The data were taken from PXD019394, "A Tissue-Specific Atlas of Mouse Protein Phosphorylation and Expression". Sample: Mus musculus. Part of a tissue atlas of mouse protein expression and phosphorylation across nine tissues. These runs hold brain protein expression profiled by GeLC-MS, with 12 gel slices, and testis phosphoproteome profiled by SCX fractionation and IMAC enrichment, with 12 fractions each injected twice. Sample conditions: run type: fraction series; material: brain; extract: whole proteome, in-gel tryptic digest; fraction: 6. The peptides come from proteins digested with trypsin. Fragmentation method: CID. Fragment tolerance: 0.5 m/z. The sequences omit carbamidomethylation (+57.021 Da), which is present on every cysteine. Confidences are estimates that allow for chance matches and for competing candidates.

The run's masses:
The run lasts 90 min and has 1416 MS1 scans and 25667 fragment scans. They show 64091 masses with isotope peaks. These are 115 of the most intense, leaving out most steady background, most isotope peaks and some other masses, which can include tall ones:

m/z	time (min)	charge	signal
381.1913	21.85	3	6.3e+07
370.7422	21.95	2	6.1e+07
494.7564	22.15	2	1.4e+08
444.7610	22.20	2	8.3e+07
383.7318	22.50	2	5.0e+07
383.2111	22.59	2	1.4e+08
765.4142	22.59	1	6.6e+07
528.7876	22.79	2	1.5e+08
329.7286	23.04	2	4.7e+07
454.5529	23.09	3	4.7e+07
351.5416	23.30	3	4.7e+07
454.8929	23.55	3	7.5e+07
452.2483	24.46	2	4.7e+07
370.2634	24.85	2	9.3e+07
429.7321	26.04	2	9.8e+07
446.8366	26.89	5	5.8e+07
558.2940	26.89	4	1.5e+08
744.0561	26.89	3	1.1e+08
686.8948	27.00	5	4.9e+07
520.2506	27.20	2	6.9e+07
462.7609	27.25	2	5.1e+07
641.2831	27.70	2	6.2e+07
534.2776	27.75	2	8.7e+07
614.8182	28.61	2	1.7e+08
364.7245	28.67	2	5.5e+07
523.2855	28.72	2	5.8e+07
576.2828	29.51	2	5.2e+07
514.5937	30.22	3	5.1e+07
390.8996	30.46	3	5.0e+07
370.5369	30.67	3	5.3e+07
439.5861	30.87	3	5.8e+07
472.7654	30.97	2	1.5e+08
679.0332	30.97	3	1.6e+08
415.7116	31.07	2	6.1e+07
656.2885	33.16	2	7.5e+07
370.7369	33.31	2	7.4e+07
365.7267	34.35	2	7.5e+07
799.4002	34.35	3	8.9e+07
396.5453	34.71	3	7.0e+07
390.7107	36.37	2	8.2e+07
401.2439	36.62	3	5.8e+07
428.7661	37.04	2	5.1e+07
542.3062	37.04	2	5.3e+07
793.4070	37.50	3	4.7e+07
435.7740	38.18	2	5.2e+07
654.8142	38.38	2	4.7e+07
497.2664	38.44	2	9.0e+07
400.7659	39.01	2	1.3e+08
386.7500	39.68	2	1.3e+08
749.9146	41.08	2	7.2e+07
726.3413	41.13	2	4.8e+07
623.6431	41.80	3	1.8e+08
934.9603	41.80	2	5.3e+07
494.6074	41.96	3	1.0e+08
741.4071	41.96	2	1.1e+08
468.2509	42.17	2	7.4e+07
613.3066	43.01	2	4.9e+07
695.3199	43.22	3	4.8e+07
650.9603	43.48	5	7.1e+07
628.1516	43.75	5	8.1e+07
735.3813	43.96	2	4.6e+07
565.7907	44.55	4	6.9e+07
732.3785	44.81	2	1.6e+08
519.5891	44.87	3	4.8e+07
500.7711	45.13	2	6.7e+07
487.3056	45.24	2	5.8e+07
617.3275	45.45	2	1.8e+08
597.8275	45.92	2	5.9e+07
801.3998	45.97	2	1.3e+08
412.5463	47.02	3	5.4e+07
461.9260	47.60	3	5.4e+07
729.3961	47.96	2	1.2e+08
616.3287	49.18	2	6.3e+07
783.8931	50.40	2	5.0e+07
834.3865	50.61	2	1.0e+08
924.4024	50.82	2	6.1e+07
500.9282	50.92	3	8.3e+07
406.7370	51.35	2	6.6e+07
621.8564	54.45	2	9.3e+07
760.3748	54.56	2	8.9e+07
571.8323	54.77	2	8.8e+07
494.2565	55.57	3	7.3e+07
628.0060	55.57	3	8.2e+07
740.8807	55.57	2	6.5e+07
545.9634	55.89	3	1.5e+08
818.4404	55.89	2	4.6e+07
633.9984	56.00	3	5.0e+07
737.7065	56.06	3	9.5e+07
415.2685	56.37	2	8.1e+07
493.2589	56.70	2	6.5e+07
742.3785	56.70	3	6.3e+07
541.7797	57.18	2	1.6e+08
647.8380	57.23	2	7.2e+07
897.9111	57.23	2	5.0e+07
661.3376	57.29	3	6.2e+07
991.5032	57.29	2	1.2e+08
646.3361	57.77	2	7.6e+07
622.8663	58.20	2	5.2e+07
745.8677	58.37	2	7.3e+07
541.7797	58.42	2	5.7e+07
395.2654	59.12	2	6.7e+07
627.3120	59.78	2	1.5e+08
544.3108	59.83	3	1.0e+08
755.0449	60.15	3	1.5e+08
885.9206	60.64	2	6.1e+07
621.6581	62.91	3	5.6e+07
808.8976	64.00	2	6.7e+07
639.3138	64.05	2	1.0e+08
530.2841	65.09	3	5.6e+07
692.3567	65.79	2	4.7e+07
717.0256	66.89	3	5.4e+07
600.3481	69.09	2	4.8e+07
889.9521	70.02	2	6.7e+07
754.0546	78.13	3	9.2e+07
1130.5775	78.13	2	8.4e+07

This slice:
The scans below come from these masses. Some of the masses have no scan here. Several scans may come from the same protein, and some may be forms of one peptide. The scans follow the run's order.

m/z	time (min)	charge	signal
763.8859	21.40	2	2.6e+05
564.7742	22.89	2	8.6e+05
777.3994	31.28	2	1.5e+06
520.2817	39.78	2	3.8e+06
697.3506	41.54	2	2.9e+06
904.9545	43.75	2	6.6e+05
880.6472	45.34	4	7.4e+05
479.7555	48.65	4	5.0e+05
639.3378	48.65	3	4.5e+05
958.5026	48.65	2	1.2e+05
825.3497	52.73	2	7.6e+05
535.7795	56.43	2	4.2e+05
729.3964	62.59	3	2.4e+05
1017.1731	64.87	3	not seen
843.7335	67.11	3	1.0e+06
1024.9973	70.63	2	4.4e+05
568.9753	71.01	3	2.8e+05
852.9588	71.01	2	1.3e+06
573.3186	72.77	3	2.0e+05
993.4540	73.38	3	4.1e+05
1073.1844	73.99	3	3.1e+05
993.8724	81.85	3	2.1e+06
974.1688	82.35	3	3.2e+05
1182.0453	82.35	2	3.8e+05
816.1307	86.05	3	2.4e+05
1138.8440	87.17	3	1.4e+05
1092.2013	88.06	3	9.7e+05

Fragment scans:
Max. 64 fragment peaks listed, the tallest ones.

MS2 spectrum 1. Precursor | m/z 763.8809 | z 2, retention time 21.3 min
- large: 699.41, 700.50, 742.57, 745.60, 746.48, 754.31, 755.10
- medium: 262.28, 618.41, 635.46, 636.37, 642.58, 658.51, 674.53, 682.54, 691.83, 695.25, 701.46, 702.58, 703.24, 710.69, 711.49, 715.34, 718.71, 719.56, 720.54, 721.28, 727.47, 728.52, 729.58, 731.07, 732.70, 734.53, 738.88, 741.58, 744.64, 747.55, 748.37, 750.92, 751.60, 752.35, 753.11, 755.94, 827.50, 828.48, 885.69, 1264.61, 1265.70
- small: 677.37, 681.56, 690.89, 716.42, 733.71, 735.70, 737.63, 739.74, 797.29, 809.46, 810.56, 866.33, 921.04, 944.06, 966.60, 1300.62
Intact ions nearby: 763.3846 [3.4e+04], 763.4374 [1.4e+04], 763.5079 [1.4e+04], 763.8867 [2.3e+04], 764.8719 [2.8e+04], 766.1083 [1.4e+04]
Assigned peaks: -
Putative peptide: unidentified

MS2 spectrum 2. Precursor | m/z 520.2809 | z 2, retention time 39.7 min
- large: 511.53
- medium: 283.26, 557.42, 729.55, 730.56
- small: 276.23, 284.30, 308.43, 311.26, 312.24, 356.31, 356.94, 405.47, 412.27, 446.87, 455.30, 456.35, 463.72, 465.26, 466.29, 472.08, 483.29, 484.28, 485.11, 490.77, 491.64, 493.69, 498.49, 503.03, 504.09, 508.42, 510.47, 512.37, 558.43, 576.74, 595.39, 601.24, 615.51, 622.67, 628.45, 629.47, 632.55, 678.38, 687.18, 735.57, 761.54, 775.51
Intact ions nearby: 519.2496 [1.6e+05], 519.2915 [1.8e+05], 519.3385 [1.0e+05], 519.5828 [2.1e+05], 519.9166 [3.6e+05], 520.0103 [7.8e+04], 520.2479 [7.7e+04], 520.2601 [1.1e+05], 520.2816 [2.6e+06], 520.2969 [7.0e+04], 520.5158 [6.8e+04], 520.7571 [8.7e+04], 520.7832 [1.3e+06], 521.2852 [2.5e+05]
Assigned peaks: 557.42 = y5 | 628.45 = y6 +A | 729.55 = y7 +T | 311.26 = b2 +FY | 412.27 = b3 +T | 483.29 = b4 +A | 356.31 = y7-H2O 2+ | 465.26 = b4-H2O | 283.26 = a2 | 511.53 = precursor-H2O 2+ | 466.29 = b4-H2O iso1 | 558.43 = y5 iso1 | 629.47 = y6 iso1 | 730.56 = y7 iso1
Putative peptide: FYTAPTAIR, 60%
Protein: Acetyl-coenzyme A synthetase, cytoplasmic (Acss2, Q9QXG4), if the peptide is right

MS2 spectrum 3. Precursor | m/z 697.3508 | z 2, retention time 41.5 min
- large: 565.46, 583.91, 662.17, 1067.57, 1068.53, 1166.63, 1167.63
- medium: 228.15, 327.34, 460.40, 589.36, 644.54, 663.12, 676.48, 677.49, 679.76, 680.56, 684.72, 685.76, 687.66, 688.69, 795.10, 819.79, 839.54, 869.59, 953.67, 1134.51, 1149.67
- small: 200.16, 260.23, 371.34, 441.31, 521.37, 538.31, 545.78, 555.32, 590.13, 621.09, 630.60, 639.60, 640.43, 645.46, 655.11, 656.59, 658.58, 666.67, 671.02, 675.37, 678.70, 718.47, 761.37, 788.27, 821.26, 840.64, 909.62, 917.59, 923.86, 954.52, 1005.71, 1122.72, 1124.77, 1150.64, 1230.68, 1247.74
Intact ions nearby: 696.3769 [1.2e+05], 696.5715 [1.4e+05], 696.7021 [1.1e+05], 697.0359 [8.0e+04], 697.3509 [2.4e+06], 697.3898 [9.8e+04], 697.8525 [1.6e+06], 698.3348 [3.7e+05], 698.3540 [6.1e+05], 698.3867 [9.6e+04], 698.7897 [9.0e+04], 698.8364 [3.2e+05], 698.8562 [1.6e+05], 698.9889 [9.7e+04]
Assigned peaks: 260.23 = y2 +IK | 460.40 = y4 +AE | 589.36 = y5 +E | 676.48 = y6 +S | 839.54 = y7 +Y | 953.67 = y8 +N | 1067.57 = y9 +N | 1166.63 = y10 +V | 583.91 = y10 2+ | 228.15 = b2 +NI | 327.34 = b3 +V | 441.31 = b4 +N | 555.32 = b5 +N | 718.47 = b6 +Y | 1134.51 = b10 | 1247.74 = b11 +I | 371.34 = y3-H2O | 1149.67 = y10-NH3 | 538.31 = b5-NH3 | 917.59 = b8-NH3 | 1230.68 = b11-NH3 | 200.16 = a2 | 688.69 = precursor-H2O 2+ | 677.49 = y6 iso1 | 840.64 = y7 iso1 | 954.52 = y8 iso1 | 1068.53 = y9 iso1 | 1150.64 = y10-NH3 iso1 | 1167.63 = y10 iso1
Putative peptide: NIVNNYSEAEIK, 99%
Protein: Epsin-2 (Epn2, Q8CHU3)

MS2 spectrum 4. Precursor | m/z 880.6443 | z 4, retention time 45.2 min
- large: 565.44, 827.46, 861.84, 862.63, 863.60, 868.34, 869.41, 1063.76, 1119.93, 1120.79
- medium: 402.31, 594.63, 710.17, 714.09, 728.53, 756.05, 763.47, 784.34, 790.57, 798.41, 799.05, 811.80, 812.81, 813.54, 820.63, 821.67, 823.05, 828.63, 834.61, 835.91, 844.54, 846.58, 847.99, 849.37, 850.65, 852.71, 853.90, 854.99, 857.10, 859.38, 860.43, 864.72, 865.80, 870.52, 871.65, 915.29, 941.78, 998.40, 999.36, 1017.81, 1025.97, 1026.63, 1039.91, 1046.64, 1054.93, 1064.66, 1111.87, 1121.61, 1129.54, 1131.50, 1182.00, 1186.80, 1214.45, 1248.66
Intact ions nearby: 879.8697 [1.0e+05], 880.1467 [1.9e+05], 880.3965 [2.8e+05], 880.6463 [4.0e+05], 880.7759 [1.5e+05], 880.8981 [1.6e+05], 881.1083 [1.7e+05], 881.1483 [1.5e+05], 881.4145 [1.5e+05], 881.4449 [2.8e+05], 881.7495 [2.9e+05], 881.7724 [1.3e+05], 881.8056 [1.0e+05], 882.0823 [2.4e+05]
Assigned peaks: -
Putative peptide: unknown

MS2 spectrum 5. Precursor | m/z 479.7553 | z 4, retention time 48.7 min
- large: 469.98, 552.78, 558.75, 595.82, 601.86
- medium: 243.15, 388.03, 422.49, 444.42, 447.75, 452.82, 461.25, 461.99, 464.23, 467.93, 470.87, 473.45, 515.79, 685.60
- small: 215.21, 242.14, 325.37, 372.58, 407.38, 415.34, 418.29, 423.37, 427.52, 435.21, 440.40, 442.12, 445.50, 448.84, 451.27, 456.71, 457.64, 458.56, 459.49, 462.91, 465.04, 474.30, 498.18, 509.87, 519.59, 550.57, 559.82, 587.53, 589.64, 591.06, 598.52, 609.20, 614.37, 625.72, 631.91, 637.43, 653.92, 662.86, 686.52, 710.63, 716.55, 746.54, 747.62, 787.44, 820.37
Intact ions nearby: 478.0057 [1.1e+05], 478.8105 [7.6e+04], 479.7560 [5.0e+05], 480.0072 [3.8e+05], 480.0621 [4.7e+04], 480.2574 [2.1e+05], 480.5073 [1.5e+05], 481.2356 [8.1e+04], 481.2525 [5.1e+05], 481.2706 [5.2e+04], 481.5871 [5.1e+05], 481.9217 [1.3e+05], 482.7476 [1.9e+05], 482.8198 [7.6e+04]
Assigned peaks: 637.43 = y5 | 388.03 = y6 2+ +H | 444.42 = y7 2+ +L | 558.75 = y14 3+ | 601.86 = y15 3+ +E | 243.15 = b2 +LE
Putative peptide: LEEAEKEAELHLTYLK, 85%; or AVAEVSESTKAEAVAAVQR, 10%
Protein: RING finger protein 214 (Rnf214, Q8BFU3)

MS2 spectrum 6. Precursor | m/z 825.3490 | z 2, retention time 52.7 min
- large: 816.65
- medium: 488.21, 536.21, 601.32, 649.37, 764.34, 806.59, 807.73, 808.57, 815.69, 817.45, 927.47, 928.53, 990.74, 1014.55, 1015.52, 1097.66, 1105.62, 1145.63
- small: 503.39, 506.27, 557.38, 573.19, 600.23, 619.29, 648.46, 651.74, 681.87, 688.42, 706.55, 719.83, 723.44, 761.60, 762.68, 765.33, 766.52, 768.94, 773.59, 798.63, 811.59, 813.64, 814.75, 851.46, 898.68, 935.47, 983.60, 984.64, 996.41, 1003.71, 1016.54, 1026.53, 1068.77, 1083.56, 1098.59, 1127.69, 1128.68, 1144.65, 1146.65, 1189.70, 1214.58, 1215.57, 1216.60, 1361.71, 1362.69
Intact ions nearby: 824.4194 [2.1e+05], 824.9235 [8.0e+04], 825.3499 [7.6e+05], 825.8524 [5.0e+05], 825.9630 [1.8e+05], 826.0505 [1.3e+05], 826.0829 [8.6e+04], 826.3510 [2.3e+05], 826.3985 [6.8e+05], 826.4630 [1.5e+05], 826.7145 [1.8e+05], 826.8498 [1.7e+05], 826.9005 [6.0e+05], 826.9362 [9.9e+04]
Assigned peaks: 536.21 = y4 | 649.37 = y5 +L | 764.34 = y6 +D | 927.47 = y7 +Y | 1014.55 = y8 +S | 1127.69 = y9 +L | 1214.58 = y10 +S | 1361.71 = y11 +F | 723.44 = b6 | 996.41 = y8-H2O | 506.27 = b4-NH3 | 619.29 = b5-NH3 | 816.65 = precursor-H2O 2+ | 765.33 = y6 iso1 | 928.53 = y7 iso1 | 1015.52 = y8 iso1 | 1128.68 = y9 iso1 | 1215.57 = y10 iso1 | 1362.69 = y11 iso1
Putative peptide: QCFSLSYDLNCDK, 99%
Protein: Mitofusin-2 (Mfn2, Q80U63)

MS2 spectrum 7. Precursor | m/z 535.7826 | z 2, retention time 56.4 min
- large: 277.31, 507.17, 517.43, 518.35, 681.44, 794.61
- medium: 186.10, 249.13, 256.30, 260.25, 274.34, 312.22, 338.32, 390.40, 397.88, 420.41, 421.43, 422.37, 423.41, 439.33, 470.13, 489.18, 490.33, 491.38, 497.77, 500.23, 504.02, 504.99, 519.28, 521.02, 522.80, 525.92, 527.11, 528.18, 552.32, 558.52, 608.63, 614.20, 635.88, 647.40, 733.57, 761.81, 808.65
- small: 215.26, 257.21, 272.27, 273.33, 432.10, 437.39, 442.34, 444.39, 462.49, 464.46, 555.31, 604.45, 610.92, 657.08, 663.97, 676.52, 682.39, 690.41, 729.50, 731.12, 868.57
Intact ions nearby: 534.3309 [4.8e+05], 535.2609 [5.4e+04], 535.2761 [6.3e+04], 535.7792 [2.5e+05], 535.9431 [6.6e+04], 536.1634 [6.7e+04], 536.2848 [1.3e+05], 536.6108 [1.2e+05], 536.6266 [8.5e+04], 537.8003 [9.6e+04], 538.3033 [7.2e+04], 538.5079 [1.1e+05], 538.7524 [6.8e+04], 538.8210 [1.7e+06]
Assigned peaks: 338.32 = y2 +YR | 439.33 = y3 +T | 552.32 = y4 +L | 681.44 = y5 +E | 794.61 = y6 +L | 397.88 = y6 2+ | 462.49 = y7 2+ +E | 277.31 = b2 +FE | 390.40 = b3 +L | 733.57 = b6 +ELT | 249.13 = a2 | 604.45 = a5 | 868.57 = a7 | 527.11 = precursor-H2O 2+ | 682.39 = y5 iso1
Putative peptide: FELELTYR, 90%
Protein: Aminopeptidase B (Rnpep, Q8VCT3)

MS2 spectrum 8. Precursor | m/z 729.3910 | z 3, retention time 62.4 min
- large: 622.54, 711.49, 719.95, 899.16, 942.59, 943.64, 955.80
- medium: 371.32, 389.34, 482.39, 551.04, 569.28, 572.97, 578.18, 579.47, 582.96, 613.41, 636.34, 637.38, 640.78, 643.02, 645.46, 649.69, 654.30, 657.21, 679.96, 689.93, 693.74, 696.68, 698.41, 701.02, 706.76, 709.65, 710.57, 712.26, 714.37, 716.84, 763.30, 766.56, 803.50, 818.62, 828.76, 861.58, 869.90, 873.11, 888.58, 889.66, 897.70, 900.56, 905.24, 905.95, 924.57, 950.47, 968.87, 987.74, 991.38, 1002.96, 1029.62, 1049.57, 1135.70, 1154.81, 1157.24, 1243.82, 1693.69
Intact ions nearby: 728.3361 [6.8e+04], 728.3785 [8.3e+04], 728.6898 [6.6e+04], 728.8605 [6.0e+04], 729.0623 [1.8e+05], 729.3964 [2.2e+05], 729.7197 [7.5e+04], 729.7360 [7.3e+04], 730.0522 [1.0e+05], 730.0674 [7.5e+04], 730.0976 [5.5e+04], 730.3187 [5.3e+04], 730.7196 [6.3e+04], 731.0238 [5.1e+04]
Assigned peaks: 657.21 = y5 | 942.59 = y8 +PST | 1154.81 = y10 +LV | 578.18 = y10 2+ | 899.16 = y16 2+ | 955.80 = y17 2+ +L | 389.34 = b3 +FKL | 572.97 = b10 2+ | 1243.82 = b11 +V | 622.54 = b11 2+ | 714.37 = b13 2+ +PS | 924.57 = y8-H2O | 371.32 = b3-H2O | 613.41 = b11-H2O 2+ | 943.64 = y8 iso1
Putative peptide: FKLPPGEYVLVPSTFEPHK selected as M+1, 99%
Protein: Calpain-2 catalytic subunit (Capn2, O08529)

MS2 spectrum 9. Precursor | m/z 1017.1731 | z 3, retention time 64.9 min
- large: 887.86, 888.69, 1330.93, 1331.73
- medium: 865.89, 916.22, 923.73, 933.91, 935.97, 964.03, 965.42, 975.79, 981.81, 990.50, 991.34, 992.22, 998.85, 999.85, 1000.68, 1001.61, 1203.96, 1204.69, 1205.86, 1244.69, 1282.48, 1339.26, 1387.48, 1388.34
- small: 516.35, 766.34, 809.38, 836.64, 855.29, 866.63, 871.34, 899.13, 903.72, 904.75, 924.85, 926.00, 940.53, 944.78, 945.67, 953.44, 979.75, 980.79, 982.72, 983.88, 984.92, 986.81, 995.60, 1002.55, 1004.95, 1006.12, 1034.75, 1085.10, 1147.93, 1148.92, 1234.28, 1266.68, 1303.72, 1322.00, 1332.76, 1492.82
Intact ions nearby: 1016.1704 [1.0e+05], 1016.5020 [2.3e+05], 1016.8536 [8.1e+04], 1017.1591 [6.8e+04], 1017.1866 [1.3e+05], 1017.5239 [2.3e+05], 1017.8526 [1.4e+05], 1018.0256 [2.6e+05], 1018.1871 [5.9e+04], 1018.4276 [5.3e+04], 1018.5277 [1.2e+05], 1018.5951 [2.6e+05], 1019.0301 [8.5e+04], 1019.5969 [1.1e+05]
Assigned peaks: 1244.69 = y10 | 1282.48 = y22 2+ | 1330.93 = y23 2+ +P | 887.86 = y23 3+ | 1387.48 = y24 2+ +L | 516.35 = b9 2+
Putative peptide: FKLPPGEYVLVPSTFEPHKDGDFCIR selected as M+1, 45%
Protein: Calpain-2 catalytic subunit (Capn2, O08529), if the peptide is right

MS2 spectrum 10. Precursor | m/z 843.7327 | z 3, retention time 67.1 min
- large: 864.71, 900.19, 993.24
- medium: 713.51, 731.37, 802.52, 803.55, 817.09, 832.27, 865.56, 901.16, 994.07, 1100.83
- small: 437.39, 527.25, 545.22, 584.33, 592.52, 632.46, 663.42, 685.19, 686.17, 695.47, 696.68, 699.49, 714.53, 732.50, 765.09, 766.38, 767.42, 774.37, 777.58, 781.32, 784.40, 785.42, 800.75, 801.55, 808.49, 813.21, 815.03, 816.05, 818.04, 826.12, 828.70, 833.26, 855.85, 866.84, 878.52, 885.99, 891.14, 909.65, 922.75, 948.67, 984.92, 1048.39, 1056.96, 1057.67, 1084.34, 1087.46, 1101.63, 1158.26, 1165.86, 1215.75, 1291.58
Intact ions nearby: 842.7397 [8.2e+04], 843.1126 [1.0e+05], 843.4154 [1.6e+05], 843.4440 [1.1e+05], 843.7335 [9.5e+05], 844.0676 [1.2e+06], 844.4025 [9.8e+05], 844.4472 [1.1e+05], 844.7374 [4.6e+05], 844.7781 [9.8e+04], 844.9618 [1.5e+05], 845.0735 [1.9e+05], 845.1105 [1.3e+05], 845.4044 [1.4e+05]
Assigned peaks: 437.39 = y4 | 713.51 = y6 +YL | 864.71 = y15 2+ | 900.19 = y16 2+ +A | 993.24 = y17 2+ +W | 1100.83 = y19 2+ +SQ | 1215.75 = y21 2+ +TE | 545.22 = b5 | 731.37 = b6 +W | 802.52 = b7 +A | 785.42 = b7-NH3 | 714.53 = y6 iso1 | 732.50 = b6 iso1
Putative peptide: VTESQWAPTCADVHFSYLPLAH, 99%
Protein: Long-chain-fatty-acid--CoA ligase (Acsl6, Q8R1X1)

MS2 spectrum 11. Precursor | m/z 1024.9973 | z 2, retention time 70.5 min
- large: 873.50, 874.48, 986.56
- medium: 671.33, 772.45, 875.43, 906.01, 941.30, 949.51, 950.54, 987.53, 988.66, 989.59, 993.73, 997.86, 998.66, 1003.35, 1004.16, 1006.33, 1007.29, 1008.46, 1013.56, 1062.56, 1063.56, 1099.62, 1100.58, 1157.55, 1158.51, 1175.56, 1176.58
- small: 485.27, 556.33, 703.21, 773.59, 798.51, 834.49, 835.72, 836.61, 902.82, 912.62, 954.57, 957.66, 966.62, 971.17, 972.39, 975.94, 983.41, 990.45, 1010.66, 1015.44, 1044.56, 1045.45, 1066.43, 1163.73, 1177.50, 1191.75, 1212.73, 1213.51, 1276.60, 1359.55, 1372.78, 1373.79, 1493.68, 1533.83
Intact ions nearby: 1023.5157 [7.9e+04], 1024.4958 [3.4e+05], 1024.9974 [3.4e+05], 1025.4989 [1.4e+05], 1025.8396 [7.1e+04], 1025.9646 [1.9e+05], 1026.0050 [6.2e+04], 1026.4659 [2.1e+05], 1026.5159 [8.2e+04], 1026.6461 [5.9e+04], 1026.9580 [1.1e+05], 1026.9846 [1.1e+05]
Assigned peaks: 485.27 = y3 +FYR | 556.33 = y4 +A | 671.33 = y5 +D | 772.45 = y6 +T | 873.50 = y7 +T | 986.56 = y8 +I | 1099.62 = y9 +L | 1212.73 = y10 +L | 1372.78 = y11 +C | 949.51 = b8 | 1062.56 = b9 +L | 1175.56 = b10 +I | 1276.60 = b11 +T | 1044.56 = b9-H2O | 1157.55 = b10-H2O | 773.59 = y6 iso1 | 874.48 = y7 iso1 | 950.54 = b8 iso1 | 987.53 = y8 iso1 | 1045.45 = b9-H2O iso1 | 1063.56 = b9 iso1 | 1100.58 = y9 iso1 | 1158.51 = b10-H2O iso1 | 1176.58 = b10 iso1 | 1373.79 = y11 iso1
Putative peptide: ILDSSCCLLITTDAFYR selected as M+1, 99%
Protein: Acetyl-coenzyme A synthetase, cytoplasmic (Acss2, Q9QXG4)

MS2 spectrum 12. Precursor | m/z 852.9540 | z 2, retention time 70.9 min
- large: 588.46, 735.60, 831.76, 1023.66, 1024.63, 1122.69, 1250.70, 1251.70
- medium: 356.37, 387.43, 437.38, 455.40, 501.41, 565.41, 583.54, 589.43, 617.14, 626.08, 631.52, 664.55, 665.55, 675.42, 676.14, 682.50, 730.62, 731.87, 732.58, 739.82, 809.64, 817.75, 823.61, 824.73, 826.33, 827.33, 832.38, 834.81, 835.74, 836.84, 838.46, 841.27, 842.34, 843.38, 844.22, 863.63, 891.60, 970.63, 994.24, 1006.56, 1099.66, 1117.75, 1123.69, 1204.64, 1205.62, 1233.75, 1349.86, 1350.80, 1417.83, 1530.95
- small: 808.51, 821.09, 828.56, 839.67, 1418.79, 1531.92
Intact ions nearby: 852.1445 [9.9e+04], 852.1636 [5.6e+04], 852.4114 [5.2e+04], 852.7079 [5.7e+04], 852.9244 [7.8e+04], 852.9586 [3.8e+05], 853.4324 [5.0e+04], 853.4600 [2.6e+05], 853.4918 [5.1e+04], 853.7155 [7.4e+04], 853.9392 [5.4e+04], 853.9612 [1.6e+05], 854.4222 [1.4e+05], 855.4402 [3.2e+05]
Assigned peaks: 387.43 = y3 +VLR | 501.41 = y4 +N | 588.46 = y5 +S | 735.60 = y6 +F | 863.63 = y7 +Q | 1023.66 = y8 +C | 1122.69 = y9 +V | 1250.70 = y10 +Q | 626.08 = y10 2+ | 1349.86 = y11 +V | 675.42 = y11 2+ | 356.37 = b3 +ELL | 455.40 = b4 +V | 583.54 = b5 +Q | 682.50 = b6 +V | 970.63 = b8 +CQ | 1117.75 = b9 +F | 1204.64 = b10 +S | 1417.83 = b12 +NV | 1530.95 = b13 +L | 1006.56 = y8-NH3 | 1233.75 = y10-NH3 | 437.38 = b4-H2O | 565.41 = b5-H2O | 664.55 = b6-H2O | 1099.66 = b9-H2O | 844.22 = precursor-H2O 2+ | 589.43 = y5 iso1 | 1024.63 = y8 iso1 | 1123.69 = y9 iso1 | 1205.62 = b10 iso1 | 1251.70 = y10 iso1 | 1350.80 = y11 iso1 | 1418.79 = b12 iso1 | 1531.92 = b13 iso1
Putative peptide: ELLVQVCQFSNVLR, 90%
Protein: Acetyl-coenzyme A synthetase, cytoplasmic (Acss2, Q9QXG4)

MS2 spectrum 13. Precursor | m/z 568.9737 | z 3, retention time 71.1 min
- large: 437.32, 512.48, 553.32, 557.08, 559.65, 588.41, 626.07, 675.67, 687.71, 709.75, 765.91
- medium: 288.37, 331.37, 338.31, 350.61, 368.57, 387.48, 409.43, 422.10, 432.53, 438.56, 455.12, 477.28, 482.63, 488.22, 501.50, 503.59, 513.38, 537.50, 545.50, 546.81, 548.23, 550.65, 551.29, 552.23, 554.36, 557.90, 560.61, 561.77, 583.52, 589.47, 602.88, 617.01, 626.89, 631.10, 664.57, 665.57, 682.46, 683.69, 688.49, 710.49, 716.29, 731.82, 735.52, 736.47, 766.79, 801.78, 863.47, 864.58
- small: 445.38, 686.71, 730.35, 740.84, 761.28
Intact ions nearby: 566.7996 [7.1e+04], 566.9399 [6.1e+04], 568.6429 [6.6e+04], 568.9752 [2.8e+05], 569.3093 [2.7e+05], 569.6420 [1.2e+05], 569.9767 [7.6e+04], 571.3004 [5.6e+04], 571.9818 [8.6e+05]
The same neutral mass as scan 12, at another charge and at about the same time. Shared peaks include that scan's b6, y4, y5, y6, y7, y10 2+ and y11 2+.
Assigned peaks: 288.37 = y2 +LR | 501.50 = y4 +NV | 588.41 = y5 +S | 735.52 = y6 +F | 863.47 = y7 +Q | 432.53 = y7 2+ | 512.48 = y8 2+ +C | 626.07 = y10 2+ +QV | 675.67 = y11 2+ +V | 682.46 = b6 | 559.65 = b9 2+ +CQF | 602.88 = b10 2+ +S | 709.75 = b12 2+ +NV | 765.91 = b13 2+ +L | 338.31 = b3-H2O | 437.32 = b4-H2O | 589.47 = y5 iso1 | 736.47 = y6 iso1
Putative peptide: ELLVQVCQFSNVLR, 99%
Protein: Acetyl-coenzyme A synthetase, cytoplasmic (Acss2, Q9QXG4)

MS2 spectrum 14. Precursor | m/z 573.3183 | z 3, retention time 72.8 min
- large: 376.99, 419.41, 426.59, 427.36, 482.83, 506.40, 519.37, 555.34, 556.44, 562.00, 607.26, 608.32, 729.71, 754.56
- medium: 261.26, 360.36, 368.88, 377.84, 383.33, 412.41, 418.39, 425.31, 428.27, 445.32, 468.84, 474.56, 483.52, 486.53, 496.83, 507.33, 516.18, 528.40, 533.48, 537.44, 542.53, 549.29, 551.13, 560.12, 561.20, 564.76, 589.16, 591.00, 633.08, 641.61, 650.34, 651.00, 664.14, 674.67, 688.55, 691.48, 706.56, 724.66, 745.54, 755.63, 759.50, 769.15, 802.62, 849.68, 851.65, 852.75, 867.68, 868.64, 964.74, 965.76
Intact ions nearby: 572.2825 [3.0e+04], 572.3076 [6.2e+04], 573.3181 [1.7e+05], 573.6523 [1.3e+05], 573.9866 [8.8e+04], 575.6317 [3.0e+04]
Assigned peaks: 419.41 = y3 +FPR | 506.40 = y4 +S | 754.56 = y6 +FT | 867.68 = y7 +L | 729.71 = y12 2+ | 519.37 = y13 3+ +P | 261.26 = b2 +YP | 376.99 = b6 2+ | 851.65 = b7 +V | 426.59 = b7 2+ | 964.74 = b8 +L | 482.83 = b8 2+ | 556.44 = b9 2+ +F | 607.26 = b10 2+ +T | 641.61 = b11-H2O 2+ | 507.33 = y4 iso1 | 755.63 = y6 iso1
Putative peptide: YPQLHIVLFTSFPR, 99%
Protein: Guanine nucleotide-binding protein-like 1 (Gnl1, P36916)

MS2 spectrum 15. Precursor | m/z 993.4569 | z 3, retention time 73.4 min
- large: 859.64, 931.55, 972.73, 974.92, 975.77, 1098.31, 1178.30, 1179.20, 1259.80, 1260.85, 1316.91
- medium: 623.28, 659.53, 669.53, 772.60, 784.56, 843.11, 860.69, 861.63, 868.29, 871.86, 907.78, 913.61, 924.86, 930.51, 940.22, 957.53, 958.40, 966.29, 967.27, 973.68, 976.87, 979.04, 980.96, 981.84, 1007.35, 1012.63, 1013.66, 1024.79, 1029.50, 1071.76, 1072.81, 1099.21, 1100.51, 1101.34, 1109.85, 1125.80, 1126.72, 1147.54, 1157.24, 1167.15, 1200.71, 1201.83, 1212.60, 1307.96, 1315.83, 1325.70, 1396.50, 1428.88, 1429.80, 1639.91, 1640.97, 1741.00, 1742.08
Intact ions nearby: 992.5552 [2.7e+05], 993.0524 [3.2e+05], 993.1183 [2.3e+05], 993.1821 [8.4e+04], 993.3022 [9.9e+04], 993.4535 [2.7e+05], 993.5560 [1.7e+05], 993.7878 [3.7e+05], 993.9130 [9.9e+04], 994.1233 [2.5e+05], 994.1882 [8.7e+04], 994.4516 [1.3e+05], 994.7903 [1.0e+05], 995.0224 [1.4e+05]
Assigned peaks: 930.51 = y8 | 868.29 = y15 2+ | 924.86 = y16 2+ +L | 974.92 = y17 2+ +T | 1098.31 = y19 2+ +FV | 1178.30 = y20 2+ +C | 1259.80 = y21 2+ +Y | 1315.83 = y22 2+ +L | 1396.50 = y23 2+ +C | 931.55 = y23 3+ | 623.28 = b5 | 1029.50 = b8 +CFV | 907.78 = b15 2+ | 980.96 = b16 2+ +F | 1147.54 = y10-NH3 | 1024.79 = y18 2+ or b17 2+
Putative peptide: GECLYCFVTLCDGHTFSPTLTEELK selected as M+1, 99%
Protein: Acetyl-coenzyme A synthetase, cytoplasmic (Acss2, Q9QXG4)

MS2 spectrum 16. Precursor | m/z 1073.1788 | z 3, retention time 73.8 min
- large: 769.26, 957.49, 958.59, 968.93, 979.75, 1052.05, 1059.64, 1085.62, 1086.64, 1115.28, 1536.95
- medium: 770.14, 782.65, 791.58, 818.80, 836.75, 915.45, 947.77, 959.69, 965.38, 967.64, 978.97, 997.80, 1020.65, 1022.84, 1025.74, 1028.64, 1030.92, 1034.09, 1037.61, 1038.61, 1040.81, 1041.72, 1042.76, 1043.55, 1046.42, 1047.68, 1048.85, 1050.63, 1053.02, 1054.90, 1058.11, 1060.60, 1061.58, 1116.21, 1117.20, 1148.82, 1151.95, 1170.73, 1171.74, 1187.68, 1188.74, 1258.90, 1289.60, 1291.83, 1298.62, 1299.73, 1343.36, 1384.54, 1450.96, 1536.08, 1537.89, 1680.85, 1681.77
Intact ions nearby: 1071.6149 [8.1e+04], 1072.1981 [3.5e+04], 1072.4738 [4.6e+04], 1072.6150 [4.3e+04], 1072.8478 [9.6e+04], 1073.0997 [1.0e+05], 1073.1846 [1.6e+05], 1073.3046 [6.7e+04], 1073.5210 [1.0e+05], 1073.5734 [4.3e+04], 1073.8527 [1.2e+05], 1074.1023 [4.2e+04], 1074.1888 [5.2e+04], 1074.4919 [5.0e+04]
Assigned peaks: 967.64 = y9 | 1536.95 = y14 | 769.26 = y14 2+ | 818.80 = y15 2+ +V | 1151.95 = y21 2+ | 1258.90 = y23 2+ +TI | 915.45 = b8 | 1289.60 = b12 | 791.58 = b14 2+ +YE | 1680.85 = b15 +V | 1536.08 = b28 2+ | 1050.63 = y10-H2O | 782.65 = y7 or b14-H2O 2+ | 1537.89 = y14 iso1 | 1681.77 = b15 iso1
Putative peptide: MGEDMHTIGFGIYEVPEELTGQTNIHLGK selected as M+1, 25%; or MGEDMHTIGFGIYEVPEELTGQ(+0.98)TNIHLGK, 25%; or MGEDMHTIGFGIYEVPEELTGQTN(+0.98)IHLGK, 25%
Protein: Calpain-2 catalytic subunit (Capn2, O08529), if the peptide is right

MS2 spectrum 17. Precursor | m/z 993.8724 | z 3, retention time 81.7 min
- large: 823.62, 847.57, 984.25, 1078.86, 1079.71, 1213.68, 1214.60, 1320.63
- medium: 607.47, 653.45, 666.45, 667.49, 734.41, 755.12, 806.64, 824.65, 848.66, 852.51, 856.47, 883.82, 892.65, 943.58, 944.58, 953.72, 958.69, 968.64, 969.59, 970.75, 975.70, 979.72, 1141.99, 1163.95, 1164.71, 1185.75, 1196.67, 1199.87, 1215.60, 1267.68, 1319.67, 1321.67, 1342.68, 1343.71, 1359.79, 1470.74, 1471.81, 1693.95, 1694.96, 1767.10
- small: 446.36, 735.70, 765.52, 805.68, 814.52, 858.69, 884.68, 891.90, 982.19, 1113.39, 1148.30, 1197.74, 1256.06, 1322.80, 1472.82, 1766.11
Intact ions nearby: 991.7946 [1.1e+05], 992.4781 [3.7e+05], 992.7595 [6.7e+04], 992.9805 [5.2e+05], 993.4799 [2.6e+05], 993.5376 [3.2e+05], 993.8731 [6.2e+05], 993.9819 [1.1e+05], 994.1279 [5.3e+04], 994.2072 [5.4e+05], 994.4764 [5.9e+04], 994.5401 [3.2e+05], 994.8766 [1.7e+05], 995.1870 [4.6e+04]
Assigned peaks: 446.36 = y4 | 666.45 = y6 +GY | 765.52 = y7 +V | 852.51 = y8 +S | 1213.68 = y11 +PYT | 607.47 = y11 2+ | 1342.68 = y12 +E | 1470.74 = y13 +Q | 735.70 = y13 2+ | 856.47 = y15 2+ +QI | 891.90 = y16 2+ +A | 1078.86 = y19 2+ +YPI | 1163.95 = y21 2+ +GI | 1256.06 = y23 2+ +LA | 653.45 = b6 | 823.62 = b8 +GI | 755.12 = b14 2+ | 1766.11 = b16 +QE | 883.82 = b16 2+ | 1185.75 = b22 2+ | 847.57 = y15-H2O 2+ | 968.64 = b9-H2O | 969.59 = b9-NH3 | 1148.30 = b21-H2O 2+ | 1196.67 = b11 or y11-NH3 | 667.49 = y6 iso1 | 824.65 = b8 iso1 | 970.75 = b9-NH3 iso1 | 1214.60 = y11 iso1 | 1343.71 = y12 iso1 | 1471.81 = y13 iso1 | 1767.10 = b16 iso1
Putative peptide: QLQVLAGIYPIAQIQEPYTSVGYLASR selected as M+1, 85%
Protein: Guanine nucleotide-binding protein-like 1 (Gnl1, P36916)

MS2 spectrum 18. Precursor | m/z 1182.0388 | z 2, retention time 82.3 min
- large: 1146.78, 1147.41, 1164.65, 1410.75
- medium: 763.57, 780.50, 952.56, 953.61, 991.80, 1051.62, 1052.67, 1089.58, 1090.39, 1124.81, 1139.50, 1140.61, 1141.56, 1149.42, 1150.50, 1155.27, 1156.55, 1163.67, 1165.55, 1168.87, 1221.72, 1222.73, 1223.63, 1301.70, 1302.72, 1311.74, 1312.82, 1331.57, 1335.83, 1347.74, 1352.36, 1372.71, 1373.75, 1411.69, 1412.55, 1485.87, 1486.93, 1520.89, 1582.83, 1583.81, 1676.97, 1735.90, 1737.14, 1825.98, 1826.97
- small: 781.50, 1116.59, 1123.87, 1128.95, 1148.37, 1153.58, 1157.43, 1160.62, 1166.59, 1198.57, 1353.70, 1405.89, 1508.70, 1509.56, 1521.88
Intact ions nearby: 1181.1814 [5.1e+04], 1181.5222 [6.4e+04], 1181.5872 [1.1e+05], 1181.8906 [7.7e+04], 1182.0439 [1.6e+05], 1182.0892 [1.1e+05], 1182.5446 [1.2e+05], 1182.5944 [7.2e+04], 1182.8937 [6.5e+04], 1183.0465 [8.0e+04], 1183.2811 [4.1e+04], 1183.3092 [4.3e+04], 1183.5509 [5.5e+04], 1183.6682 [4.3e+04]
Assigned peaks: 780.50 = y6 | 952.56 = y8 +GD | 1051.62 = y9 +V | 1164.65 = y10 +L | 1301.70 = y11 +H | 1372.71 = y12 +A | 1485.87 = y13 +L | 1735.90 = y15 +SY | 991.80 = y17 2+ +FV | 1198.57 = b10 | 1311.74 = b11 +L | 1410.75 = b12 +V | 1582.83 = b14 +GD | 1825.98 = b16 +QD | 781.50 = y6 iso1 | 953.61 = y8 iso1 | 1052.67 = y9 iso1 | 1165.55 = y10 iso1 | 1302.72 = y11 iso1 | 1312.82 = b11 iso1 | 1411.69 = b12 iso1 | 1486.93 = y13 iso1 | 1583.81 = b14 iso1
Putative peptide: GYCFVSYLAHLVGDQDQFDK selected as M+1, 90%
Protein: Aminopeptidase B (Rnpep, Q8VCT3)

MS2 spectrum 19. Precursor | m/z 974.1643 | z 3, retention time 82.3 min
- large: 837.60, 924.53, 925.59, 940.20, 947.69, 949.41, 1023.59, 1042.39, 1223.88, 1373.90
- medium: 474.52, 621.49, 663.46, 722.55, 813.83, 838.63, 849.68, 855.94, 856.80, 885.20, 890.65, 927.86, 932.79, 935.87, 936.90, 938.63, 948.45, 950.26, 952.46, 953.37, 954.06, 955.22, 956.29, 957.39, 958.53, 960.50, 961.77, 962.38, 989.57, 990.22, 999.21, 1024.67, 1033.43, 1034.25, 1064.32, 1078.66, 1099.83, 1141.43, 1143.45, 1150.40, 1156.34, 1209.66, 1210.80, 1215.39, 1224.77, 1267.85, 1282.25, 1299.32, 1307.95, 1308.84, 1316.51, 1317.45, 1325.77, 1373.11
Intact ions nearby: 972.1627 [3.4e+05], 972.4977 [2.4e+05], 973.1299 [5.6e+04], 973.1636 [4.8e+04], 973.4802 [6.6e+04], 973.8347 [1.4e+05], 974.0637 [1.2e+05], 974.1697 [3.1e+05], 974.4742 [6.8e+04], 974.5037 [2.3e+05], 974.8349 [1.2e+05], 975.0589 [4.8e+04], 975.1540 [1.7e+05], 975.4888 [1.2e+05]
Assigned peaks: 621.49 = y5 | 722.55 = y6 +T | 837.60 = y7 +D | 924.53 = y8 +S | 1023.59 = y9 +V | 1209.66 = y11 +GE | 989.57 = b10 | 885.20 = b17 2+ | 949.41 = b18 2+ +E | 999.21 = b19 2+ +V | 1042.39 = b20 2+ +S | 1267.85 = b24 2+ | 1317.45 = b25 2+ +V | 1373.90 = b26 2+ +I | 990.22 = b19-H2O 2+ | 838.63 = y7 iso1 | 925.59 = y8 iso1 | 1024.67 = y9 iso1 | 1210.80 = y11 iso1
Putative peptide: ASSIPGHPLQ(+0.98)LFVFTDGEVSDTFSVIR, 70%
Protein: von Willebrand factor A domain-containing protein 5A (Vwa5a, Q99KC8), if the peptide is right

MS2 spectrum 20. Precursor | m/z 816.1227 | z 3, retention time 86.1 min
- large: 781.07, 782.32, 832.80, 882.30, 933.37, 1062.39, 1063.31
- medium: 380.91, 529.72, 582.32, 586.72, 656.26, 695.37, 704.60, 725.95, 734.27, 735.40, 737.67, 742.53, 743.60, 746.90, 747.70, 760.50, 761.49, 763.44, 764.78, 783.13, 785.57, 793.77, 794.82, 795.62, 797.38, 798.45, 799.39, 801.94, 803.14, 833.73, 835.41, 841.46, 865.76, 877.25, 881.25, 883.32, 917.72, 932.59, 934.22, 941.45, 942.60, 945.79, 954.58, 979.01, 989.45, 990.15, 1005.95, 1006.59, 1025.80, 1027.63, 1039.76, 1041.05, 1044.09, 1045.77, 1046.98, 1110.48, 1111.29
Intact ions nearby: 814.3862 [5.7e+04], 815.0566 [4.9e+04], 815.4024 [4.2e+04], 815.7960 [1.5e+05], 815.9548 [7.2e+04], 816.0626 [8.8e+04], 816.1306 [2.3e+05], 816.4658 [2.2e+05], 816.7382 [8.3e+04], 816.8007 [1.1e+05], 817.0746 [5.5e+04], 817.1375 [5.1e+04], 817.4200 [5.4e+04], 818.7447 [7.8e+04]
Assigned peaks: 841.46 = y7 | 954.58 = y8 +L | 704.60 = y13 2+ | 832.80 = y15 2+ +TR | 882.30 = y16 2+ +V | 933.37 = y17 2+ +T | 989.45 = y18 2+ +L | 1110.48 = y20 2+ +EL | 582.32 = b5 | 746.90 = b14 2+
Putative peptide: ILELLTVTRPN(+0.98)AVALVDAFDFK, 90%
Protein: Peroxisomal acyl-coenzyme A oxidase 1 (Acox1, Q9R0H0)

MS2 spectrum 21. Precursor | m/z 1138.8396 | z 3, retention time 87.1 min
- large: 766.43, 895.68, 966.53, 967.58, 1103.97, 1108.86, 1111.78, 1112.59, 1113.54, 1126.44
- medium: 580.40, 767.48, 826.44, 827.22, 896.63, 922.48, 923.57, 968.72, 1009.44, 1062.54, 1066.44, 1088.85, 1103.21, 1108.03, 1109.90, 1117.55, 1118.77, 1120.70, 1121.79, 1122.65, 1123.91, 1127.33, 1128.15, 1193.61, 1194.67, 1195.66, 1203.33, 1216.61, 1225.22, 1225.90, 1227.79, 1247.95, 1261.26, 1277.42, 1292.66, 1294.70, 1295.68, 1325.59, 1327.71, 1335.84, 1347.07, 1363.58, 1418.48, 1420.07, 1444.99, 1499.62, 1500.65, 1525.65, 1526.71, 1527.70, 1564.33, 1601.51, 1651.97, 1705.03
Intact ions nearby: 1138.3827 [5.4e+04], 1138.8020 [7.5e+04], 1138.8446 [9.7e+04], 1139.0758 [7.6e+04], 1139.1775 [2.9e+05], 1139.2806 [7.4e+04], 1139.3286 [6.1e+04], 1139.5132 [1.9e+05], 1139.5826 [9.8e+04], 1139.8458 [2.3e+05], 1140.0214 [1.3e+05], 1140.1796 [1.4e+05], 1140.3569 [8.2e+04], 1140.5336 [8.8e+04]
Assigned peaks: 580.40 = y4 | 766.43 = y5 +W | 895.68 = y6 +E | 966.53 = y7 +A | 1193.61 = y10 +GGI | 1294.70 = y11 +T | 922.48 = b8 | 1009.44 = b9 +S | 1066.44 = b10 +G | 1194.67 = b12 +GA | 1525.65 = b15 +TTE | 1111.78 = b21 2+ | 1225.22 = b24 2+ +GGI | 1418.48 = b27 2+ +AEW | 1499.62 = b28 2+ +Y | 1564.33 = b29 2+ +E | 1062.54 = y8-NH3 | 767.48 = y5 iso1 | 896.63 = y6 iso1 | 923.57 = b8 iso1 | 967.58 = y7 iso1 | 1195.66 = b12 iso1
Putative peptide: IN(+0.98)GCYEALSGGATTEGFEDFTGGIAEWYELR, 80%
Protein: Calpain-2 catalytic subunit (Capn2, O08529), if the peptide is right

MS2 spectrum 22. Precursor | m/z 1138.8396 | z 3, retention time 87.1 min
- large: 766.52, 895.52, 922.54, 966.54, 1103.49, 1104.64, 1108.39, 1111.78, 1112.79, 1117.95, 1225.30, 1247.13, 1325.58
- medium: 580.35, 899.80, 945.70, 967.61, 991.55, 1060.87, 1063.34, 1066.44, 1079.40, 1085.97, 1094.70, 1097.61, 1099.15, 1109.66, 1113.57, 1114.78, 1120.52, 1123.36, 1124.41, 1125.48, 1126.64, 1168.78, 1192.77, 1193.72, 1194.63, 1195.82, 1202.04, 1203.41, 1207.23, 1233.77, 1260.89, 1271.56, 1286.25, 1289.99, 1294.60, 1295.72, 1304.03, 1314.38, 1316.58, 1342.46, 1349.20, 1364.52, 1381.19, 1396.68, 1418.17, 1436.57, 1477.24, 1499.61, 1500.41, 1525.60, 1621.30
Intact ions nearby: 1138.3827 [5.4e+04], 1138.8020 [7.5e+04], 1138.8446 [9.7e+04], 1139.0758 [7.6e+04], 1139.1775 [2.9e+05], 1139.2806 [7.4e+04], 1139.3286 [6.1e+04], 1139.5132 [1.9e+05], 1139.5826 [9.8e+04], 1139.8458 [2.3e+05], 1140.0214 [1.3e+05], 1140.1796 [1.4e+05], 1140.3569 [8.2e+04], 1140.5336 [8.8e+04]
Assigned peaks: 580.35 = y4 | 766.52 = y5 +W | 895.52 = y6 +E | 966.54 = y7 +A | 1193.72 = y10 +GGI | 945.70 = y16 2+ | 1247.13 = y23 2+ | 1304.03 = y24 2+ +L | 922.54 = b8 | 1066.44 = b10 +SG | 1295.72 = b13 +GAT | 1396.68 = b14 +T | 1111.78 = b21 2+ | 1168.78 = b23 2+ +GG | 1225.30 = b24 2+ +I | 1260.89 = b25 2+ +A | 1418.17 = b27 2+ +EW | 1499.61 = b28 2+ +Y | 991.55 = b9-H2O | 1060.87 = y18 2+ or b20 2+ | 967.61 = y7 iso1
Putative peptide: IN(+0.98)GCYEALSGGATTEGFEDFTGGIAEWYELR, 85%
Protein: Calpain-2 catalytic subunit (Capn2, O08529)

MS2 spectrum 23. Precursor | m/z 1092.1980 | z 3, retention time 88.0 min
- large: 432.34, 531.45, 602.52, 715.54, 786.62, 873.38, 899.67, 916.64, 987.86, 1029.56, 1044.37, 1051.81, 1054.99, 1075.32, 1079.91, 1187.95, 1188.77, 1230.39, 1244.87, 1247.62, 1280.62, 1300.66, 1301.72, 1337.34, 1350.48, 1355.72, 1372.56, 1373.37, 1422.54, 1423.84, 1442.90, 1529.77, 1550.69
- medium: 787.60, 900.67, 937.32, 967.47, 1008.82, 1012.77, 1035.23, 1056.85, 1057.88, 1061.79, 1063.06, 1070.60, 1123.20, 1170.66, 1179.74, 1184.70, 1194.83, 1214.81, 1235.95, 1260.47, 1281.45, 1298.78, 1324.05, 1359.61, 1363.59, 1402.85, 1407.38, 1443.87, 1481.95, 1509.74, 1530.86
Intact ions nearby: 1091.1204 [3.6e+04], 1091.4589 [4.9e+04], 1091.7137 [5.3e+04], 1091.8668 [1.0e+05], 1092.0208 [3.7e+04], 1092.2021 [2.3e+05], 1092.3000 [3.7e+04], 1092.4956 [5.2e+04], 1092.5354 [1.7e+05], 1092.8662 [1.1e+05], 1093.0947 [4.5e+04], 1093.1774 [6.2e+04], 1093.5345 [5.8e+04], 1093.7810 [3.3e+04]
Assigned peaks: 432.34 = y4 | 531.45 = y5 +V | 602.52 = y6 +A | 715.54 = y7 +L | 786.62 = y8 +A | 899.67 = y9 +L | 1012.77 = y10 +I | 1298.78 = y13 +DGN | 1355.72 = y14 +G | 1442.90 = y15 +S | 873.38 = y18 2+ +CAA | 1260.47 = y25 2+ | 1324.05 = y26 2+ +Q | 916.64 = b8 | 1029.56 = b9 +L | 1300.66 = b12 +SAL | 1075.32 = b21 2+ | 1188.77 = b23 2+ +NI | 1280.62 = b25 2+ +LA | 1337.34 = b26 2+ +L | 1422.54 = b28 2+ +AV | 1550.69 = b31 2+ +DAA | 1170.66 = b11-NH3 | 1123.20 = b22-H2O 2+ | 787.60 = y8 iso1 | 900.67 = y9 iso1 | 1301.72 = b12 iso1 | 1443.87 = y15 iso1
Putative peptide: DQALAEQCLSALTQ(+0.98)CAASGDGNILALAVDAAR, 50%; or DQALAEQCLSALTQCAASGDGN(+0.98)ILALAVDAAR, 15%
Protein: Methylmalonyl-CoA mutase, mitochondrial (Mmut, P16332), if the peptide is right

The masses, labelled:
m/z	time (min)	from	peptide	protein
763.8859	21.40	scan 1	no label	-
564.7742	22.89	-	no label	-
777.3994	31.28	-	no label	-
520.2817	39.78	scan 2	FYTAPTAIR (uncertain)	Acss2, if the peptide is right
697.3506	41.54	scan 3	NIVNNYSEAEIK	Epn2
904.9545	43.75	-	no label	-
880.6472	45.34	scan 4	no label	-
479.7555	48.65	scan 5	LEEAEKEAELHLTYLK	Rnf214
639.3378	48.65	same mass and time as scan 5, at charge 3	LEEAEKEAELHLTYLK	Rnf214
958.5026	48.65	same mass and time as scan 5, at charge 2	LEEAEKEAELHLTYLK	Rnf214
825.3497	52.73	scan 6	QCFSLSYDLNCDK	Mfn2
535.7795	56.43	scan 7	FELELTYR	Rnpep
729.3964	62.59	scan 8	FKLPPGEYVLVPSTFEPHK selected as M+1	Capn2
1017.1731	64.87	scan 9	FKLPPGEYVLVPSTFEPHKDGDFCIR selected as M+1 (only a guess)	Capn2, if the peptide is right
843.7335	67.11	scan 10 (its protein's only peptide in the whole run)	VTESQWAPTCADVHFSYLPLAH	Acsl6 (rests on one peptide)
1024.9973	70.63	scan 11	ILDSSCCLLITTDAFYR selected as M+1	Acss2
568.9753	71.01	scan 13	ELLVQVCQFSNVLR	Acss2
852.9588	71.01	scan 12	ELLVQVCQFSNVLR	Acss2
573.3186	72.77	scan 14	YPQLHIVLFTSFPR	Gnl1
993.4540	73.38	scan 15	GECLYCFVTLCDGHTFSPTLTEELK selected as M+1	Acss2
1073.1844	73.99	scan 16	MGEDMHTIGFGIYEVPEELTGQTNIHLGK selected as M+1 (only a guess)	Capn2, if the peptide is right
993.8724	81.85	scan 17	QLQVLAGIYPIAQIQEPYTSVGYLASR selected as M+1	Gnl1
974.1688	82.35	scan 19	ASSIPGHPLQ(+0.98)LFVFTDGEVSDTFSVIR (uncertain)	Vwa5a, if the peptide is right
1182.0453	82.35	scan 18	GYCFVSYLAHLVGDQDQFDK selected as M+1	Rnpep
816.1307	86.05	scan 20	ILELLTVTRPN(+0.98)AVALVDAFDFK	Acox1
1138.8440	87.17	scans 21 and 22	IN(+0.98)GCYEALSGGATTEGFEDFTGGIAEWYELR	Capn2
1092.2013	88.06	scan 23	DQALAEQCLSALTQ(+0.98)CAASGDGNILALAVDAAR (uncertain)	Mmut, if the peptide is right

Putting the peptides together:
- Scans 7 and 18: 2 peptides of Aminopeptidase B (Rnpep, Q8VCT3). These scans cover residues 136-143 and 417-436 of its 650 residues.
- Scans 8 and 22: 2 peptides of Calpain-2 catalytic subunit (Capn2, O08529). These scans cover residues 188-218 and 475-493 of its 700 residues. Scans 9, 16 and 21 may belong here too.
- Scans 11, 12, 13 and 15: 3 peptides of Acetyl-coenzyme A synthetase, cytoplasmic (Acss2, Q9QXG4). These scans cover residues 140-153, 203-219 and 608-632 of its 701 residues. Scan 2 may belong here too.
- Scans 14 and 17: 2 peptides of Guanine nucleotide-binding protein-like 1 (Gnl1, P36916). These scans cover residues 246-259 and 424-450 of its 607 residues.